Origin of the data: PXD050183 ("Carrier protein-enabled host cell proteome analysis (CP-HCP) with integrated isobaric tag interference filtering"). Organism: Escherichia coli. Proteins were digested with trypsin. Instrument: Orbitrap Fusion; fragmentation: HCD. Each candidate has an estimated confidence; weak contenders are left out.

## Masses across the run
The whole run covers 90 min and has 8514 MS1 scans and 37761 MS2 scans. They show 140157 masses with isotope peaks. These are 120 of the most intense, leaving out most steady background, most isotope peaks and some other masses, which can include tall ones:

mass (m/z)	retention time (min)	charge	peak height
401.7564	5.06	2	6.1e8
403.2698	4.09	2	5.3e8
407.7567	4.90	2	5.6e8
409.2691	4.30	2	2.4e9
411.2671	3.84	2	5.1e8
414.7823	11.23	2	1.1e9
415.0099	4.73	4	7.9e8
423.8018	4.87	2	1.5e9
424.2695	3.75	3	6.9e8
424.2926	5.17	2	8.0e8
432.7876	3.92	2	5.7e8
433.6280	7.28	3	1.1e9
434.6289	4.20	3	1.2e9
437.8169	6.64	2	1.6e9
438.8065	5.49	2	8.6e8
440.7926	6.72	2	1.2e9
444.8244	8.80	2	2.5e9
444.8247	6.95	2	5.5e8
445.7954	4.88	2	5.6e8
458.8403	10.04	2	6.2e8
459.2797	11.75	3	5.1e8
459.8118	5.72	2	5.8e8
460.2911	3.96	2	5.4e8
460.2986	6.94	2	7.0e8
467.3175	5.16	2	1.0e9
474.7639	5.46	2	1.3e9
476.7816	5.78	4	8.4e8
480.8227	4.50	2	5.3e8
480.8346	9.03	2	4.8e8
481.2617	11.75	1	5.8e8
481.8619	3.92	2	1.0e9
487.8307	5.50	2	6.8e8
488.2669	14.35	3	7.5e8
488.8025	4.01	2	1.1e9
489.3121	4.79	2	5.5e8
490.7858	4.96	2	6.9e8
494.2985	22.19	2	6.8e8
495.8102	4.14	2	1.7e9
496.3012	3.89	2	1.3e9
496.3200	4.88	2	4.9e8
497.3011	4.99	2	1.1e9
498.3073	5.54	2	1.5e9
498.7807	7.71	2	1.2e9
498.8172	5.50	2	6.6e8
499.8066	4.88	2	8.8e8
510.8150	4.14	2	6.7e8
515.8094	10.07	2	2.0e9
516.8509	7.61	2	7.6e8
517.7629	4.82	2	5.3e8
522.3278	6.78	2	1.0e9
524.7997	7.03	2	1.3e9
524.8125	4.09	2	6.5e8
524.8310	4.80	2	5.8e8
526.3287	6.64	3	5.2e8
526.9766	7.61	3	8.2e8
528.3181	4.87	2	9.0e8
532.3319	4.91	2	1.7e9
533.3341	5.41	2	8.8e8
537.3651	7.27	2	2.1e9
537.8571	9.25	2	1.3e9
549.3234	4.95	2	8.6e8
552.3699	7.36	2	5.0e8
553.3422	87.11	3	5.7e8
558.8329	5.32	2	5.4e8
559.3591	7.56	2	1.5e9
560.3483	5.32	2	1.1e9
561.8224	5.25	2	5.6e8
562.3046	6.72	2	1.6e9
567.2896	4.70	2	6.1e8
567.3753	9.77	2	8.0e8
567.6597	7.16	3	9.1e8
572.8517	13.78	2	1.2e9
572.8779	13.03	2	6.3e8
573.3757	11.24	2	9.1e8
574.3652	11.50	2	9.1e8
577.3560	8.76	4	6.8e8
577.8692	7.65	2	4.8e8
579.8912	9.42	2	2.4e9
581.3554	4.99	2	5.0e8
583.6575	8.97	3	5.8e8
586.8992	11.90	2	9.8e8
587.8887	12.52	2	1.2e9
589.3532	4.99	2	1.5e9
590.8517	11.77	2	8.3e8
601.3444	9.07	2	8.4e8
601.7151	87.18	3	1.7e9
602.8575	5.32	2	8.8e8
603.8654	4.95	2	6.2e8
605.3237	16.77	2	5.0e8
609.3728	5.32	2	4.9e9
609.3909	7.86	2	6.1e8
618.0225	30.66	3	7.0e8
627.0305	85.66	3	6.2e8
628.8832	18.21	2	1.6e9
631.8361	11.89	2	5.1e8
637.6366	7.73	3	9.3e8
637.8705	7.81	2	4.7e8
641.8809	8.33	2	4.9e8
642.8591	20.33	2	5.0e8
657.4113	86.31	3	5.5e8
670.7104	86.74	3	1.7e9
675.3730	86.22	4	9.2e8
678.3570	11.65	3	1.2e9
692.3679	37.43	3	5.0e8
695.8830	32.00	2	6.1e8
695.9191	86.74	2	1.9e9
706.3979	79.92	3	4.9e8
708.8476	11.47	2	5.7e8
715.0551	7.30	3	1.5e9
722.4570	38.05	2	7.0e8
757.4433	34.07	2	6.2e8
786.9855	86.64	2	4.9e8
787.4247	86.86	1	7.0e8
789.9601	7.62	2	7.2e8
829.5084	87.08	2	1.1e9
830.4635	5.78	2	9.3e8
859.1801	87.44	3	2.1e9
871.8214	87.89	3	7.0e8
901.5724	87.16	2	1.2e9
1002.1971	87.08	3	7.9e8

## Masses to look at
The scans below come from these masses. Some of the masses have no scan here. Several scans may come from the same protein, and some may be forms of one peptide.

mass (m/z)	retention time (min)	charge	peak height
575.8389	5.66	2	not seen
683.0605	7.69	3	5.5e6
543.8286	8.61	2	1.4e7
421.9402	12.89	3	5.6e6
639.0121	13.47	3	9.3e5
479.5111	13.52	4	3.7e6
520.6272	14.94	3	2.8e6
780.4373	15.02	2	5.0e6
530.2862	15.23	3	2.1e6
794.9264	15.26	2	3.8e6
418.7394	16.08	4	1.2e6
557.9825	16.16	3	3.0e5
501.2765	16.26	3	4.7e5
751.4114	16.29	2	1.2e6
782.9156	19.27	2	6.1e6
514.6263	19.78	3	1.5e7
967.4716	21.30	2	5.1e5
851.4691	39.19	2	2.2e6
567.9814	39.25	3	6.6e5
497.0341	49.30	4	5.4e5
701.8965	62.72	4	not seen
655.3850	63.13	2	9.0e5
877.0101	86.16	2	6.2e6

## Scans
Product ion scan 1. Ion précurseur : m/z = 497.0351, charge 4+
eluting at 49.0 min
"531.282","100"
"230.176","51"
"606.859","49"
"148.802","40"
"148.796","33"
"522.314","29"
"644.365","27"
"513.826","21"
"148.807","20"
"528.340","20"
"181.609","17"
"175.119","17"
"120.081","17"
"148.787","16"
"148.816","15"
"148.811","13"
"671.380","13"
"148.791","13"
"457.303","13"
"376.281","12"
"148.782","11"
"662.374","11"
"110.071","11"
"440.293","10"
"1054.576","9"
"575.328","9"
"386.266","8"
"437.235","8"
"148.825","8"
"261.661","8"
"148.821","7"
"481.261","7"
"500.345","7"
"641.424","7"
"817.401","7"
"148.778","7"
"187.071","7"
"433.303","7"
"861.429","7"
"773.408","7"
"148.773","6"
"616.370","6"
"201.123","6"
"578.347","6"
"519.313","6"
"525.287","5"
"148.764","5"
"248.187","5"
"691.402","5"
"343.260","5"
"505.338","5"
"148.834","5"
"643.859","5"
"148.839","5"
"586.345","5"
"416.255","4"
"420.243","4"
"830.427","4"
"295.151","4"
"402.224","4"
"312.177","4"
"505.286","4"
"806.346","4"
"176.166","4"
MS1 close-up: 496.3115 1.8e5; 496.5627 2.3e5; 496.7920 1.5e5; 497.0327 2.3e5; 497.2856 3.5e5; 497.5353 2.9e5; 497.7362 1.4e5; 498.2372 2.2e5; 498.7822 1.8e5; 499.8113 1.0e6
Annotation: 531.282 is b2, 606.859 is y8^2, 522.314 is y4, 644.365 is b3, 513.826 is y6^2, 175.119 is y1, 120.081 is immonium F, 671.380 is y9^2, 662.374 is y9-H2O^2, 110.071 is immonium H, 440.293 is y5^2, 261.661 is y4^2, 187.071 is int. EG, 773.408 is b4, 616.370 is a3, 578.347 is y7^2, 691.402 is int. GEFK[TMT6plex], 505.338 is int. FK[TMT6plex], 416.255 is b1, 830.427 is b5, 295.151 is y2-NH3, 312.177 is y2, 505.286 is y4-NH3
Call: [TMT6plex]-WDLEGEFK[TMT6plex]PLHR
Confidence: 99%
From: Ubiquinone biosynthesis O-methyltransferase (ubiG, Q8XE29)

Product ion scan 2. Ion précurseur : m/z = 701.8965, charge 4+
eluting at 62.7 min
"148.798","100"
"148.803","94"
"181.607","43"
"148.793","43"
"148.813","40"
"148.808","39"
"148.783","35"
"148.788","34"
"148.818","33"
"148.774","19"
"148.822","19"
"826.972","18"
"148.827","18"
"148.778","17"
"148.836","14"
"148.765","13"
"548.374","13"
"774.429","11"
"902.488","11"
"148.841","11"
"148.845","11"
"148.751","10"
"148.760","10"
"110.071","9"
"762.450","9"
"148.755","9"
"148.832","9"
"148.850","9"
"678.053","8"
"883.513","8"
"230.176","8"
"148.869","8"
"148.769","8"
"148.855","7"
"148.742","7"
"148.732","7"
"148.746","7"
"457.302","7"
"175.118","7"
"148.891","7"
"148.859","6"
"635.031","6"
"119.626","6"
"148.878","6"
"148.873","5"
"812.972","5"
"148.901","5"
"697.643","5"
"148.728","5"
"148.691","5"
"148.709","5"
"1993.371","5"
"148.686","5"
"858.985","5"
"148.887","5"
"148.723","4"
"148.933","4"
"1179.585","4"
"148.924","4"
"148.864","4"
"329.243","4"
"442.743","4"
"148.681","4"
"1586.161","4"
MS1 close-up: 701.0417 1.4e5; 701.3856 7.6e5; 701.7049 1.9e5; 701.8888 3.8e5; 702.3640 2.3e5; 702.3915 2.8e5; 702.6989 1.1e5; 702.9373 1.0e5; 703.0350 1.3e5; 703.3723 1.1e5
Annotation: 826.972 is b11^2, 548.374 is b6^2, 774.429 is y7, 902.488 is y8, 110.071 is immonium H, 762.450 is b10^2, 883.513 is b12^2, 457.302 is b2, 175.118 is y1, 635.031 is b13^3, 697.643 is parent-NH3^4, 329.243 is b1
Call: [TMT6plex]-VQPLAK[TMT6plex]PSEDELHQAMLNGIR
Confidence: 90%
From: ATP-dependent RNA helicase HrpB (hrpB, P37024)

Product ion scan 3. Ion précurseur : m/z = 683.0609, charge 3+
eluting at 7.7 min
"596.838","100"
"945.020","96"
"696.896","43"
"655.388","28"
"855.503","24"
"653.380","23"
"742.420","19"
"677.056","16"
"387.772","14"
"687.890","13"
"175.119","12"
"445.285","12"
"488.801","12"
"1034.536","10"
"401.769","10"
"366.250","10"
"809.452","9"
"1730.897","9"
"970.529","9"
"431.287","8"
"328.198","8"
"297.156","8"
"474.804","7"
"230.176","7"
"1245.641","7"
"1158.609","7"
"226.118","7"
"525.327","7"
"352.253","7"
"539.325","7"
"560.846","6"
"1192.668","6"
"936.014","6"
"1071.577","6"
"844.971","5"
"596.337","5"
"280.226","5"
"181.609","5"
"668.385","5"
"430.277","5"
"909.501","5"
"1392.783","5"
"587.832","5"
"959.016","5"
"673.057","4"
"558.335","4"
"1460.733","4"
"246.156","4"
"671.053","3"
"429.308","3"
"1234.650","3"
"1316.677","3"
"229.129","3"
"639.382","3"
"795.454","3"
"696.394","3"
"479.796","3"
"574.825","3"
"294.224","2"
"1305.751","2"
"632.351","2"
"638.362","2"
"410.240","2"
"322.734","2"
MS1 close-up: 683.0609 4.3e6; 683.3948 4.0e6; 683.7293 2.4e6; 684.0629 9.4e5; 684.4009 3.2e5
Annotation: 596.838 is b8^2, 696.896 is b10^2, 655.388 is y6, 855.503 is y8, 653.380 is b9^2, 742.420 is y7, 677.056 is parent-H2O^3, 687.890 is b10-H2O^2, 175.119 is y1, 445.285 is b5^2, 488.801 is b6^2, 401.769 is b4^2, 366.250 is b3^2, 809.452 is b12^2, 970.529 is y9, 328.198 is y6^2, 297.156 is int. PQA, 1245.641 is y12, 1158.609 is y11, 226.118 is int. PQ, 539.325 is b7^2, 1192.668 is b8, 1071.577 is y10, 844.971 is b13^2, 430.277 is y4, 1392.783 is b10, 587.832 is b8-H2O^2, 558.335 is y5, 1460.733 is y15, 246.156 is y2, 1316.677 is y13, 229.129 is y2-NH3, 479.796 is b6-H2O^2, 1305.751 is b9, 638.362 is y6-NH3, 410.240 is int. PQAI, 322.734 is b2^2
Call: [TMT6plex]-K[TMT6plex]GSASSTDLSPQAIAR
Confidence: 99%
From: Metalloprotease PmbA (pmbA, P0AFK1)

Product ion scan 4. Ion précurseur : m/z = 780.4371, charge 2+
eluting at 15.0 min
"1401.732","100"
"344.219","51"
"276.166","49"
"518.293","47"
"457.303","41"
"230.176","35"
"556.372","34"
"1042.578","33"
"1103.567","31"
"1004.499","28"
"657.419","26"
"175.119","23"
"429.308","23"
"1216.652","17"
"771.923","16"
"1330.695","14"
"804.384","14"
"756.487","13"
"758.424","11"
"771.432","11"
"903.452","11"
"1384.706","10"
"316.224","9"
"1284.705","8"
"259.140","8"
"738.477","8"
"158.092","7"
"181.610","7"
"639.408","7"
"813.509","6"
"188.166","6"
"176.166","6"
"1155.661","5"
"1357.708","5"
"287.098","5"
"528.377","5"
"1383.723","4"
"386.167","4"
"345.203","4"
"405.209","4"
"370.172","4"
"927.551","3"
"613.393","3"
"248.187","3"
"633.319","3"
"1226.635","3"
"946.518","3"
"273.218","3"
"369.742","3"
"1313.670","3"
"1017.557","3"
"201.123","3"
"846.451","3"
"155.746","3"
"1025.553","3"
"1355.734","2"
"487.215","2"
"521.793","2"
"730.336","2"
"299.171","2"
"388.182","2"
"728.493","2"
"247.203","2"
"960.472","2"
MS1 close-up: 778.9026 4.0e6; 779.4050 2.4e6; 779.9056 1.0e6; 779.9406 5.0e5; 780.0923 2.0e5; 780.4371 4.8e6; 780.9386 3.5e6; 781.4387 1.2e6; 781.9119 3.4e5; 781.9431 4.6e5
Annotation: 344.219 is b1, 276.166 is y2, 518.293 is y4, 457.303 is b2, 556.372 is b3, 1042.578 is b8, 1103.567 is y10, 1004.499 is y9, 657.419 is b4, 175.119 is y1, 429.308 is a2, 1216.652 is y11, 771.923 is parent-NH3^2, 804.384 is y7, 756.487 is b5, 771.432 is parent-H2O^2, 903.452 is y8, 316.224 is a1, 1284.705 is b10, 259.140 is y2-NH3, 738.477 is b5-H2O, 158.092 is y1-NH3, 639.408 is b4-H2O, 813.509 is b6, 1155.661 is b9, 287.098 is int. GND, 528.377 is a3, 386.167 is int. VGND, 405.209 is y3, 927.551 is b7, 633.319 is y5, 201.123 is int. VT, 1025.553 is b8-NH3, 730.336 is y6-NH3, 388.182 is y3-NH3, 728.493 is a5
Call: [TMT6plex]-NIVTVGNDIETR
Confidence: 99%
From: Metalloprotease PmbA (pmbA, P0AFK1)

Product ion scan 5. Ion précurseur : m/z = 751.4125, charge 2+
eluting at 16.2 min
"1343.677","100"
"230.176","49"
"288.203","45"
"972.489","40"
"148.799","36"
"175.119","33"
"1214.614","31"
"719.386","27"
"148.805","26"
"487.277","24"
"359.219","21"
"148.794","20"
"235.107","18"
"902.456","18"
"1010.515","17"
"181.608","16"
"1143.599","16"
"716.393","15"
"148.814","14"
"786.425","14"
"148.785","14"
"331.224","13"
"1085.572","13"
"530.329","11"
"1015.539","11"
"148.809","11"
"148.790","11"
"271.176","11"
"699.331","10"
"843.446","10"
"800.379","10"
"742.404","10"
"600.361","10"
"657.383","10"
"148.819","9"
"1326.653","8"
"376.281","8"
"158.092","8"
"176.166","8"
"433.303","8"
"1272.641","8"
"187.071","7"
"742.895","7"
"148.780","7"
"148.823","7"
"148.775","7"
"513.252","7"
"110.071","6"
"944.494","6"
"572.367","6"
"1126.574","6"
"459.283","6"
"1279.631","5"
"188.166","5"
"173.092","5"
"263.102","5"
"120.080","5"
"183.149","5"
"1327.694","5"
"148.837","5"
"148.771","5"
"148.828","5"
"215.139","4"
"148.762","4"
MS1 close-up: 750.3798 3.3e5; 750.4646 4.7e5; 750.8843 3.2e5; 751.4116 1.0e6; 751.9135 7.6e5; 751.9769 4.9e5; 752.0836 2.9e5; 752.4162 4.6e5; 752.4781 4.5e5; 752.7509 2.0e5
Annotation: 288.203 is y2, 972.489 is b7, 175.119 is y1, 1214.614 is b9, 487.277 is b2, 359.219 is b1, 902.456 is y8, 1143.599 is y10, 716.393 is y6, 786.425 is b5, 331.224 is a1, 1085.572 is b8, 530.329 is y4, 1015.539 is y9, 271.176 is y2-NH3, 843.446 is b6, 742.404 is parent-H2O^2, 600.361 is b3, 657.383 is b4, 158.092 is y1-NH3, 187.071 is int. GE, 742.895 is parent-NH3^2, 944.494 is a7, 572.367 is a3, 1126.574 is y10-NH3, 459.283 is a2, 1327.694 is b10
Call: [TMT6plex]-EQLGEGEIELR
Confidence: 99%
From: Probable ketoamine kinase YniA (yniA, P58065)

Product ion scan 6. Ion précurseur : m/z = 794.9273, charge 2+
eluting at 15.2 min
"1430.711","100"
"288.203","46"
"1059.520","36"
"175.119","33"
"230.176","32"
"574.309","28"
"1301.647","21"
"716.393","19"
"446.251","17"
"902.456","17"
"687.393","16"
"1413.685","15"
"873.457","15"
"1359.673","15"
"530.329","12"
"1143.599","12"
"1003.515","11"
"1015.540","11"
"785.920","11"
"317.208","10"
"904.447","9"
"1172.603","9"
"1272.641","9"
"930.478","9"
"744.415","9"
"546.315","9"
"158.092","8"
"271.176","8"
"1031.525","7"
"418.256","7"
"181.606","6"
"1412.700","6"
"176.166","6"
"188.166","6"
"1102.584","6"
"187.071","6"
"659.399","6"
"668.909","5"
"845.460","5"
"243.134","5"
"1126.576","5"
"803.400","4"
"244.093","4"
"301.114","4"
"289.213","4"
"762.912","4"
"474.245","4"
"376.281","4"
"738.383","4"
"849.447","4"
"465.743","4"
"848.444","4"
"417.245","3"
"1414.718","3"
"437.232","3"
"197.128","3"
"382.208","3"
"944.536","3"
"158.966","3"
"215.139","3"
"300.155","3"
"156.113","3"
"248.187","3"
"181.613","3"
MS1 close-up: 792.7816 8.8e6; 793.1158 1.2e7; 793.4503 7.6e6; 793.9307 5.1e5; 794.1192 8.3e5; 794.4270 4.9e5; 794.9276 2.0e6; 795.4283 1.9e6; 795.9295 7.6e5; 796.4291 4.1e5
Compared with scan 5, this peptide measures about 87.03 Da heavier. Recurring here: scan 5's y1, y2, y4, y6, y8, y9 and y10. Shifted by that mass: that scan's b1 to 446.251 (b2 here), b2 to 574.309 (b3 here), b3 to 687.393 (b4 here), b4 to 744.415 (b5 here), b5 to 873.457 (b6 here).
Annotation: 288.203 is y2, 1059.520 is b8, 175.119 is y1, 574.309 is b3, 1301.647 is b10, 716.393 is y6, 446.251 is b2, 902.456 is y8, 687.393 is b4, 873.457 is b6, 530.329 is y4, 1143.599 is y10, 1015.540 is y9, 785.920 is parent-H2O^2, 317.208 is b1, 1172.603 is b9, 1272.641 is y11, 930.478 is b7, 744.415 is b5, 546.315 is a3, 158.092 is y1-NH3, 271.176 is y2-NH3, 1031.525 is a8, 418.256 is a2, 187.071 is int. GE, 845.460 is a6, 243.134 is int. EI, 1126.576 is y10-NH3, 244.093 is int. GEG, 417.245 is y3, 1414.718 is b11, 215.139 is int. EI-CO, 300.155 is int. LGE
Call: [TMT6plex]-SEQLGEGEIELR
Confidence: 99%
From: Probable ketoamine kinase YniA (yniA, P58065)

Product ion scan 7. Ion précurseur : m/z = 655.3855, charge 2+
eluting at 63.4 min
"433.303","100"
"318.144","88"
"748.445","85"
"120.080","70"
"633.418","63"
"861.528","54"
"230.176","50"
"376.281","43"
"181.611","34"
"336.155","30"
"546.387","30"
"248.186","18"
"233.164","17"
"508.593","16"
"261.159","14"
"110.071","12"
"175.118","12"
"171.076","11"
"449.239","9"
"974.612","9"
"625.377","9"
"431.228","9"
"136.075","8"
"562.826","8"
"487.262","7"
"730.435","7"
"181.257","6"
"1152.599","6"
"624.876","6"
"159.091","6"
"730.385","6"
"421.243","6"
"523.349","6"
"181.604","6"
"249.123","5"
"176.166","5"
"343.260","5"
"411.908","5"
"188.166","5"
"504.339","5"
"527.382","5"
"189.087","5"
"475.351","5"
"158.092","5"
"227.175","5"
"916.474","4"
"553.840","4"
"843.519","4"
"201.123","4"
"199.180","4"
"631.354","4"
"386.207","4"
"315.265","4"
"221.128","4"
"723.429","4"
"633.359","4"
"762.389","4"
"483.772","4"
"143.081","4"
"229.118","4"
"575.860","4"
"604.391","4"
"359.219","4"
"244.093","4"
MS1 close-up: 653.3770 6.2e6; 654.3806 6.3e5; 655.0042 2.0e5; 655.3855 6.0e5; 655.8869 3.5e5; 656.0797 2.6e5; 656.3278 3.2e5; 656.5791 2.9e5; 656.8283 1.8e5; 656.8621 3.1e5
Annotation: 433.303 is y2, 318.144 is b3-H2O, 748.445 is y5, 120.080 is immonium F, 633.418 is y4, 861.528 is y6, 376.281 is y1, 336.155 is b3, 546.387 is y3, 233.164 is int. FL-CO, 261.159 is int. FL, 171.076 is b2-H2O, 449.239 is b4, 974.612 is y7, 431.228 is b4-H2O, 730.435 is y5-H2O, 421.243 is a4, 249.123 is int. TF, 189.087 is b2, 227.175 is int. LL, 916.474 is b9-H2O, 843.519 is y6-H2O, 201.123 is int. SL, 199.180 is int. LL-CO, 221.128 is int. TF-CO, 229.118 is int. LD
Call: STFLLDSLGK[TMT6plex]
Confidence: 99%
From: Metalloprotease PmbA (pmbA, P0AFK1)

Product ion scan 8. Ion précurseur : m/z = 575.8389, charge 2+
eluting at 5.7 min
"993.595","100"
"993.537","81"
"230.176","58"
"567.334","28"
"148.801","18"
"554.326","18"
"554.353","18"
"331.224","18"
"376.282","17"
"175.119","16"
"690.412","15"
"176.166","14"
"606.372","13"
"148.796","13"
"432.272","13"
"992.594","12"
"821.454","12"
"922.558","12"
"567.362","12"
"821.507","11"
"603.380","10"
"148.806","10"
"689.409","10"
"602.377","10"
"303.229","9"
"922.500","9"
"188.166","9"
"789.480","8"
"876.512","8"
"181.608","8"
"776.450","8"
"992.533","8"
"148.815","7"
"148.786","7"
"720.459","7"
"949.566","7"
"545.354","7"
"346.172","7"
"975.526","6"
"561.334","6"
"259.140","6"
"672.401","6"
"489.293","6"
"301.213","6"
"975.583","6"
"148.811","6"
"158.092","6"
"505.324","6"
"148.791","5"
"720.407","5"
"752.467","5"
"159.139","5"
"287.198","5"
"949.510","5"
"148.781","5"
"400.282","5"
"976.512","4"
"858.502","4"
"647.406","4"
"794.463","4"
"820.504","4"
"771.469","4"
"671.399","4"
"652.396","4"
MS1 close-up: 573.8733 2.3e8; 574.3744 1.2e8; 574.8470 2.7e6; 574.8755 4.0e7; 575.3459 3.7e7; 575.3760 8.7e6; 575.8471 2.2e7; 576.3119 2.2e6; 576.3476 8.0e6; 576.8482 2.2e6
Annotation: 567.334 is parent-NH3^2, 331.224 is b1, 175.119 is y1, 432.272 is b2, 689.409 is b5, 602.377 is b4, 303.229 is a1, 346.172 is y3-NH3, 259.140 is y2-NH3, 489.293 is b3, 158.092 is y1-NH3, 671.399 is b5-H2O
Call: [TMT6plex]-TTGISVSTR
Confidence: 90%
From: Metalloprotease PmbA (pmbA, P0AFK1)

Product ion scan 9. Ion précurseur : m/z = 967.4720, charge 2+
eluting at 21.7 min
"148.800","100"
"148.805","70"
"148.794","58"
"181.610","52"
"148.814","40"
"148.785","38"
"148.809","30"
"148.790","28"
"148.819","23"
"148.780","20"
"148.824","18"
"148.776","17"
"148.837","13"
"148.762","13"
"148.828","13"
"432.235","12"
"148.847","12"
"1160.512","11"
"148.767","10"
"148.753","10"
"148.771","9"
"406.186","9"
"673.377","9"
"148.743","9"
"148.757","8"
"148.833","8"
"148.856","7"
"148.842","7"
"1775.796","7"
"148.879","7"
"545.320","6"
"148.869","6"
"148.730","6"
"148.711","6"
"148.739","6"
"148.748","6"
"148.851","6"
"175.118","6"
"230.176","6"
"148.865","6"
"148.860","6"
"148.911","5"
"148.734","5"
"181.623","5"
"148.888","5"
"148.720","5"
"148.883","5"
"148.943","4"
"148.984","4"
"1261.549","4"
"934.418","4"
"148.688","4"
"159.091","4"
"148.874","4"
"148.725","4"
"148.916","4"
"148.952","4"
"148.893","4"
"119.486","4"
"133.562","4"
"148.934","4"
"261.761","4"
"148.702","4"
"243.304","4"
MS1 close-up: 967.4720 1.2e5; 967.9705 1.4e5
Annotation: 432.235 is b2, 1160.512 is y10, 406.186 is y3, 673.377 is b4, 545.320 is b3, 175.118 is y1, 1261.549 is y11, 934.418 is y8, 159.091 is immonium W
Call: [TMT6plex]-SDLQTPEWVGADC[Carbamidomethyl]AR
Confidence: 50%
From: Metalloprotease PmbA (pmbA, P0AFK1), if the peptide is right

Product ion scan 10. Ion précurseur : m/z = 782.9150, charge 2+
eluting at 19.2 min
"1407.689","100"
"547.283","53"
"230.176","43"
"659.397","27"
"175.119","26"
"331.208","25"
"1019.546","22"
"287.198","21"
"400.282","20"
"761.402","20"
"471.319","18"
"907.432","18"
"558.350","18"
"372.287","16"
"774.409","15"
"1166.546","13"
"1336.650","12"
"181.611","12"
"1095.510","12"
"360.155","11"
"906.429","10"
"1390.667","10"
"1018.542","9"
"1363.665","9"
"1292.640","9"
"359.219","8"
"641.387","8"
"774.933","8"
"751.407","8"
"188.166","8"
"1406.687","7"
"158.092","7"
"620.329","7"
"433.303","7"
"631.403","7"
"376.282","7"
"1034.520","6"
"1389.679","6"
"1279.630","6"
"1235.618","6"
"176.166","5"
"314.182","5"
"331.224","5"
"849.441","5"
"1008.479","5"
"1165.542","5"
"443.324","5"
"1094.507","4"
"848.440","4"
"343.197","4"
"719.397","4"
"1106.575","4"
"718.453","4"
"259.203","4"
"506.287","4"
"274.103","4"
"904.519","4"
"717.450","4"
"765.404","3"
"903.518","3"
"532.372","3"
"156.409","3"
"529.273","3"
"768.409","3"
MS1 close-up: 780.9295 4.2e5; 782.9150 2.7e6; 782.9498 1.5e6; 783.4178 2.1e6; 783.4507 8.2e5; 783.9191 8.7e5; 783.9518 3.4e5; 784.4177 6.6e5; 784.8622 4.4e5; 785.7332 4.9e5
Annotation: 547.283 is y5, 659.397 is b5, 175.119 is y1, 331.208 is y3, 400.282 is b2, 471.319 is b3, 558.350 is b4, 372.287 is a2, 774.409 is parent-NH3^2, 360.155 is int. PFD, 906.429 is y8, 1018.542 is b8, 641.387 is b5-H2O, 158.092 is y1-NH3, 631.403 is a5, 314.182 is y3-NH3, 1165.542 is y11, 443.324 is a3, 1094.507 is y10, 274.103 is int. SEG, 904.519 is b7 13C, 903.518 is b7, 529.273 is y5-H2O
Call: [TMT6plex]-GLASTPFDSEGVR
Confidence: 99%
From: Metalloprotease PmbA (pmbA, P0AFK1)

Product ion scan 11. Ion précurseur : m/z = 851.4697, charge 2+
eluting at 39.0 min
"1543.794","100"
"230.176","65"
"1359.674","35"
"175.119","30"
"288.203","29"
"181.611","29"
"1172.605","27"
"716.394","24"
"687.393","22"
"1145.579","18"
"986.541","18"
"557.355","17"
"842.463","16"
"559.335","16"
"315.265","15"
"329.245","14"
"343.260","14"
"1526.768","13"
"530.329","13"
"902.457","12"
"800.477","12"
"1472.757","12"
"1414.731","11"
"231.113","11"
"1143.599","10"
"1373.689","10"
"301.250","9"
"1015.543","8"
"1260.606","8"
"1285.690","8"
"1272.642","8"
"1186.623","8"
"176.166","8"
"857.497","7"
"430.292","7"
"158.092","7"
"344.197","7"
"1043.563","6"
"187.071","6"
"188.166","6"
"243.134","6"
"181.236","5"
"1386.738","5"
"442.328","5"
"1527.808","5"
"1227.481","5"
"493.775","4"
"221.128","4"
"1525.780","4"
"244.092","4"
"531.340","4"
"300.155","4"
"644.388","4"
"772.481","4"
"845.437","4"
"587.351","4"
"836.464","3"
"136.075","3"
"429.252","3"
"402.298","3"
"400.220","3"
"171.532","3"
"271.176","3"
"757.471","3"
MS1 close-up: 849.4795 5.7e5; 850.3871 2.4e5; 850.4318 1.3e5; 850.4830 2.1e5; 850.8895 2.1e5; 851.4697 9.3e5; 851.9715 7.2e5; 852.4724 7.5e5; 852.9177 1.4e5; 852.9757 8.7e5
Against scan 6, this peptide measures about 113.08 Da heavier. Recurring here: that scan's y1, y2, y4, y6, y8, y9, y10 and y11. Moved by the same mass: scan 6's b1 to 430.292 (b2 here), b2 to 559.335 (b3 here), b3 to 687.393 (b4 here), b4 to 800.477 (b5 here), b5 to 857.497 (b6 here).
Annotation: 1359.674 is y12, 175.119 is y1, 288.203 is y2, 1172.605 is b9, 716.394 is y6, 687.393 is b4, 986.541 is b7, 842.463 is parent-H2O^2, 559.335 is b3, 315.265 is a1, 343.260 is b1, 530.329 is y4, 902.457 is y8, 800.477 is b5, 1414.731 is b11, 1143.599 is y10, 1015.543 is y9, 1285.690 is b10, 1272.642 is y11, 857.497 is b6, 430.292 is b2, 158.092 is y1-NH3, 1043.563 is b8, 187.071 is int. GE, 243.134 is int. EI, 1386.738 is a11, 1527.808 is b12, 244.092 is int. GEG, 531.340 is a3, 300.155 is int. LGE, 772.481 is a5, 845.437 is y7, 402.298 is a2, 400.220 is y3-NH3, 271.176 is y2-NH3
Call: [TMT6plex]-LSEQLGEGEIELR
Confidence: 99%
From: Probable ketoamine kinase YniA (yniA, P58065)

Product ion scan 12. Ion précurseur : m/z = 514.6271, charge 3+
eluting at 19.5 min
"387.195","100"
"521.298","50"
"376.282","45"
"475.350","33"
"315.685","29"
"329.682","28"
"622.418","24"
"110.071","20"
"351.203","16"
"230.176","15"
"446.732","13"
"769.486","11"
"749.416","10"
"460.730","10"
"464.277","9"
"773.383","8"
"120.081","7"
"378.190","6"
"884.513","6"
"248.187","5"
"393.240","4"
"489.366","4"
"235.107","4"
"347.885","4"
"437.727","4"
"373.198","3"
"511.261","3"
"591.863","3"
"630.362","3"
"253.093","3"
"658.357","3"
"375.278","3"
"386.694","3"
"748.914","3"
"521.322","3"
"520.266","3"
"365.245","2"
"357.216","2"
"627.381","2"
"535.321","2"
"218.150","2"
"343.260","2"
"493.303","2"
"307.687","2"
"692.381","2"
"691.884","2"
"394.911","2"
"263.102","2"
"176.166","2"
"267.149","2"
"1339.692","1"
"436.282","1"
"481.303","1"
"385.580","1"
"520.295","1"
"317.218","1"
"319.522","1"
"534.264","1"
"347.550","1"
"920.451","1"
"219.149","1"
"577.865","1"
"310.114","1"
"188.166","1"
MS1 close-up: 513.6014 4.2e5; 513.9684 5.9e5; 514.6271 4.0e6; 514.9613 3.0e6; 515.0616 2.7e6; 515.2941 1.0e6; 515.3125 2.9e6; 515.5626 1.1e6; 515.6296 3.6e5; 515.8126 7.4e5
Annotation: 387.195 is b5^2, 521.298 is b3, 376.282 is y1, 475.350 is y2, 329.682 is b4^2, 622.418 is y3, 110.071 is immonium H, 769.486 is y4, 460.730 is b6^2, 464.277 is b2, 773.383 is b5, 120.081 is immonium F, 378.190 is b5-H2O^2, 884.513 is y5, 393.240 is b1, 235.107 is int. DF-CO, 630.362 is a4, 253.093 is int. HD, 658.357 is b4, 365.245 is a1, 493.303 is a3, 263.102 is int. DF, 436.282 is a2, 534.264 is b7^2, 920.451 is b6
Call: [TMT6plex]-YAGHDFFVK[TMT6plex]
Confidence: 99%
From: Probable ketoamine kinase YniA (yniA, P58065)

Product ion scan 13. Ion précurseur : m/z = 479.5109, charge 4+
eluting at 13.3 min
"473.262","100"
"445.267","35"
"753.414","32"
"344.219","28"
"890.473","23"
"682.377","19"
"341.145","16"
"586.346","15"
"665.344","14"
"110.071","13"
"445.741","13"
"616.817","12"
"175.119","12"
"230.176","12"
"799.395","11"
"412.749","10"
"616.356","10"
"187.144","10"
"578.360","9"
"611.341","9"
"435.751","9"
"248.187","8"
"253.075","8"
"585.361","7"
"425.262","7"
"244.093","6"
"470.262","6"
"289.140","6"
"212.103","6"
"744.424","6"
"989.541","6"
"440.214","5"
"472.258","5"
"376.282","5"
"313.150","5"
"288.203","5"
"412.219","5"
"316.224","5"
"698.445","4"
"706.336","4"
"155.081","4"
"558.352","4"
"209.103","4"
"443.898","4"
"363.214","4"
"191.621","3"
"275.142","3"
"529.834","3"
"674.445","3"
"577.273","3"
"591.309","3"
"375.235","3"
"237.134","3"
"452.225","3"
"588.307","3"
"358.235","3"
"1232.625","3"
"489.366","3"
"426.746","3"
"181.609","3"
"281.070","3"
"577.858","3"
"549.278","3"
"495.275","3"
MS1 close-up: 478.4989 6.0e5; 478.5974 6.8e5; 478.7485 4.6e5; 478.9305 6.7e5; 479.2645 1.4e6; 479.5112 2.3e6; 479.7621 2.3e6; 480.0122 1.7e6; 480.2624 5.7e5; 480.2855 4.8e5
Annotation: 753.414 is y6, 890.473 is y7, 682.377 is y5, 341.145 is int. PGGE, 665.344 is y12^2, 110.071 is immonium H, 445.741 is y7^2, 616.817 is y11^2, 175.119 is y1, 611.341 is y4, 425.262 is y3, 244.093 is int. GGE, 212.103 is int. PGG, 989.541 is y8, 440.214 is int. PGGEV, 288.203 is y2, 155.081 is int. PG, 209.103 is int. HA, 443.898 is y12^3, 577.273 is int. PGGEVH, 237.134 is int. VH, 588.307 is y10^2, 1232.625 is y11, 495.275 is y8^2
Call: [TMT6plex]-NELPGGEVHAAWHLR
Confidence: 99%
From: Probable ketoamine kinase YniA (yniA, P58065)

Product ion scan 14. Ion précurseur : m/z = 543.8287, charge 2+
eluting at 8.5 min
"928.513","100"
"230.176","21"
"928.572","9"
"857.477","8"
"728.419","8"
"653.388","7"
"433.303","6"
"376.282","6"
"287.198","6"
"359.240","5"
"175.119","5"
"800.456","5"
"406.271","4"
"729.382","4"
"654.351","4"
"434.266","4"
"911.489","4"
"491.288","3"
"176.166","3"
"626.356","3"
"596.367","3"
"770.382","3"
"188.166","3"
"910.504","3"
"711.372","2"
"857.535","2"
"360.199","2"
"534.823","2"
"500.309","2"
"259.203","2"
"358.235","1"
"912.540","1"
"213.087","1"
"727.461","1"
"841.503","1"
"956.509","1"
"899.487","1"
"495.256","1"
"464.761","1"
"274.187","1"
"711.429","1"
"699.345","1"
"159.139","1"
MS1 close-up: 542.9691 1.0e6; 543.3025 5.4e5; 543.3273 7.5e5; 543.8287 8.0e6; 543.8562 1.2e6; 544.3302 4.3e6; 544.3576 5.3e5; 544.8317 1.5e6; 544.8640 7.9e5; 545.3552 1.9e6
Annotation: 728.419 is b5, 359.240 is y3, 175.119 is y1, 596.367 is b4-NH3, 534.823 is parent-H2O^2, 500.309 is b3, 358.235 is b1, 912.540 is b7, 841.503 is b6, 711.429 is y7-H2O
Call: [TMT6plex]-QAALDIAR
Confidence: 60%
From: Metalloprotease PmbA (pmbA, P0AFK1), if the peptide is right

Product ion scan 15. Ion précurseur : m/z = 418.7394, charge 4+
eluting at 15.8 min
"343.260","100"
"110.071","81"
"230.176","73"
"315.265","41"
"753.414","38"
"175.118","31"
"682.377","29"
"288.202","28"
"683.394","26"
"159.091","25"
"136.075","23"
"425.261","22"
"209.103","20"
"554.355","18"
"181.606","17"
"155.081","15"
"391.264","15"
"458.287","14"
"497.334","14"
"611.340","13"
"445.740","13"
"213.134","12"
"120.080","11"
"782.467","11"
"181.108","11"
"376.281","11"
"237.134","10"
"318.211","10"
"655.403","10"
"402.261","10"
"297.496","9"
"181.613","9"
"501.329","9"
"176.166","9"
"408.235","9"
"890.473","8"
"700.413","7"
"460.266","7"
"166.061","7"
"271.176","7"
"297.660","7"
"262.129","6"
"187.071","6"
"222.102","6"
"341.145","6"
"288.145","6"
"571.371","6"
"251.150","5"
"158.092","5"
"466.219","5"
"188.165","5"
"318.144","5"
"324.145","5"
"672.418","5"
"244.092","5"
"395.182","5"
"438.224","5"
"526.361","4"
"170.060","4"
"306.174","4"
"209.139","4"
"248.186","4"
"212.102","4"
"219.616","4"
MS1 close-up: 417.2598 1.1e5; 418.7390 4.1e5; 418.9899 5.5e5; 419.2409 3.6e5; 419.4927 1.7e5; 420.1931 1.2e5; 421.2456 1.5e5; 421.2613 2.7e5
Relative to scan 13, this peptide measures about 243.09 Da lighter. Recurring here: scan 13's y1, y2, y3, y4, y5, y6, y7 and y7^2.
Annotation: 110.071 is immonium H, 753.414 is y6, 175.118 is y1, 682.377 is y5, 288.202 is y2, 683.394 is b5, 159.091 is immonium W, 425.261 is y3, 209.103 is int. HA, 155.081 is int. PG, 611.340 is y4, 445.740 is y7^2, 213.134 is y3^2, 782.467 is b6, 181.108 is int. HA-CO, 237.134 is int. VH, 297.496 is y7^3, 408.235 is y3-NH3, 890.473 is y7, 460.266 is b7^2, 271.176 is y2-NH3, 297.660 is y4-NH3^2, 187.071 is int. GE, 341.145 is int. PGGE, 251.150 is int. HL, 158.092 is y1-NH3, 466.219 is int. HAAW, 324.145 is int. WH, 244.092 is int. GGE, 395.182 is int. AWH, 306.174 is y4^2, 209.139 is int. VH-CO, 212.102 is int. PGG
Call: [TMT6plex]-LPGGEVHAAWHLR
Confidence: 99%
From: Probable ketoamine kinase YniA (yniA, P58065)

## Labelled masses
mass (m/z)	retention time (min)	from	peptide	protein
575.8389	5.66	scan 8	[TMT6plex]-TTGISVSTR	pmbA
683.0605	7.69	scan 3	[TMT6plex]-K[TMT6plex]GSASSTDLSPQAIAR	pmbA
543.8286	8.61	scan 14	[TMT6plex]-QAALDIAR (uncertain)	pmbA, if the peptide is right
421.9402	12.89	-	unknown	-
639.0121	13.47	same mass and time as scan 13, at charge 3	[TMT6plex]-NELPGGEVHAAWHLR	yniA
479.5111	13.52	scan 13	[TMT6plex]-NELPGGEVHAAWHLR	yniA
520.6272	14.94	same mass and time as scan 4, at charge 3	[TMT6plex]-NIVTVGNDIETR	pmbA
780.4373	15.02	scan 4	[TMT6plex]-NIVTVGNDIETR	pmbA
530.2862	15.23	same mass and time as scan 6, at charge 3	[TMT6plex]-SEQLGEGEIELR	yniA
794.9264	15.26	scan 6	[TMT6plex]-SEQLGEGEIELR	yniA
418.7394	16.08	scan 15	[TMT6plex]-LPGGEVHAAWHLR	yniA
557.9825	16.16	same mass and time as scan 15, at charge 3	[TMT6plex]-LPGGEVHAAWHLR	yniA
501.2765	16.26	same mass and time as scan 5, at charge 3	[TMT6plex]-EQLGEGEIELR	yniA
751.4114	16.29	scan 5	[TMT6plex]-EQLGEGEIELR	yniA
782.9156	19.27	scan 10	[TMT6plex]-GLASTPFDSEGVR	pmbA
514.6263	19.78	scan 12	[TMT6plex]-YAGHDFFVK[TMT6plex]	yniA
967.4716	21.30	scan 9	[TMT6plex]-SDLQTPEWVGADC[Carbamidomethyl]AR (uncertain)	pmbA, if the peptide is right
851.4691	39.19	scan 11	[TMT6plex]-LSEQLGEGEIELR	yniA
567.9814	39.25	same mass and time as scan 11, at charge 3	[TMT6plex]-LSEQLGEGEIELR	yniA
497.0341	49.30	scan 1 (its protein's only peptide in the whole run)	[TMT6plex]-WDLEGEFK[TMT6plex]PLHR	ubiG (rests on one peptide)
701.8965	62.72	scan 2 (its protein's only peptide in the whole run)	[TMT6plex]-VQPLAK[TMT6plex]PSEDELHQAMLNGIR	hrpB (rests on one peptide)
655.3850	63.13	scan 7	STFLLDSLGK[TMT6plex]	pmbA
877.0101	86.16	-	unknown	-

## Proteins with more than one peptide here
- Scans 3, 4, 7, 8 and 10: 5 peptides of Metalloprotease PmbA (pmbA, P0AFK1). These scans cover residues 43-51, 76-91, 273-282, 300-312 and 421-432 of its 450 residues. Scans 9 and 14 may belong here too.
- Scans 5, 6, 11, 12, 13 and 15: 6 peptides of Probable ketoamine kinase YniA (yniA, P58065). These scans cover residues 9-45 of its 286 residues.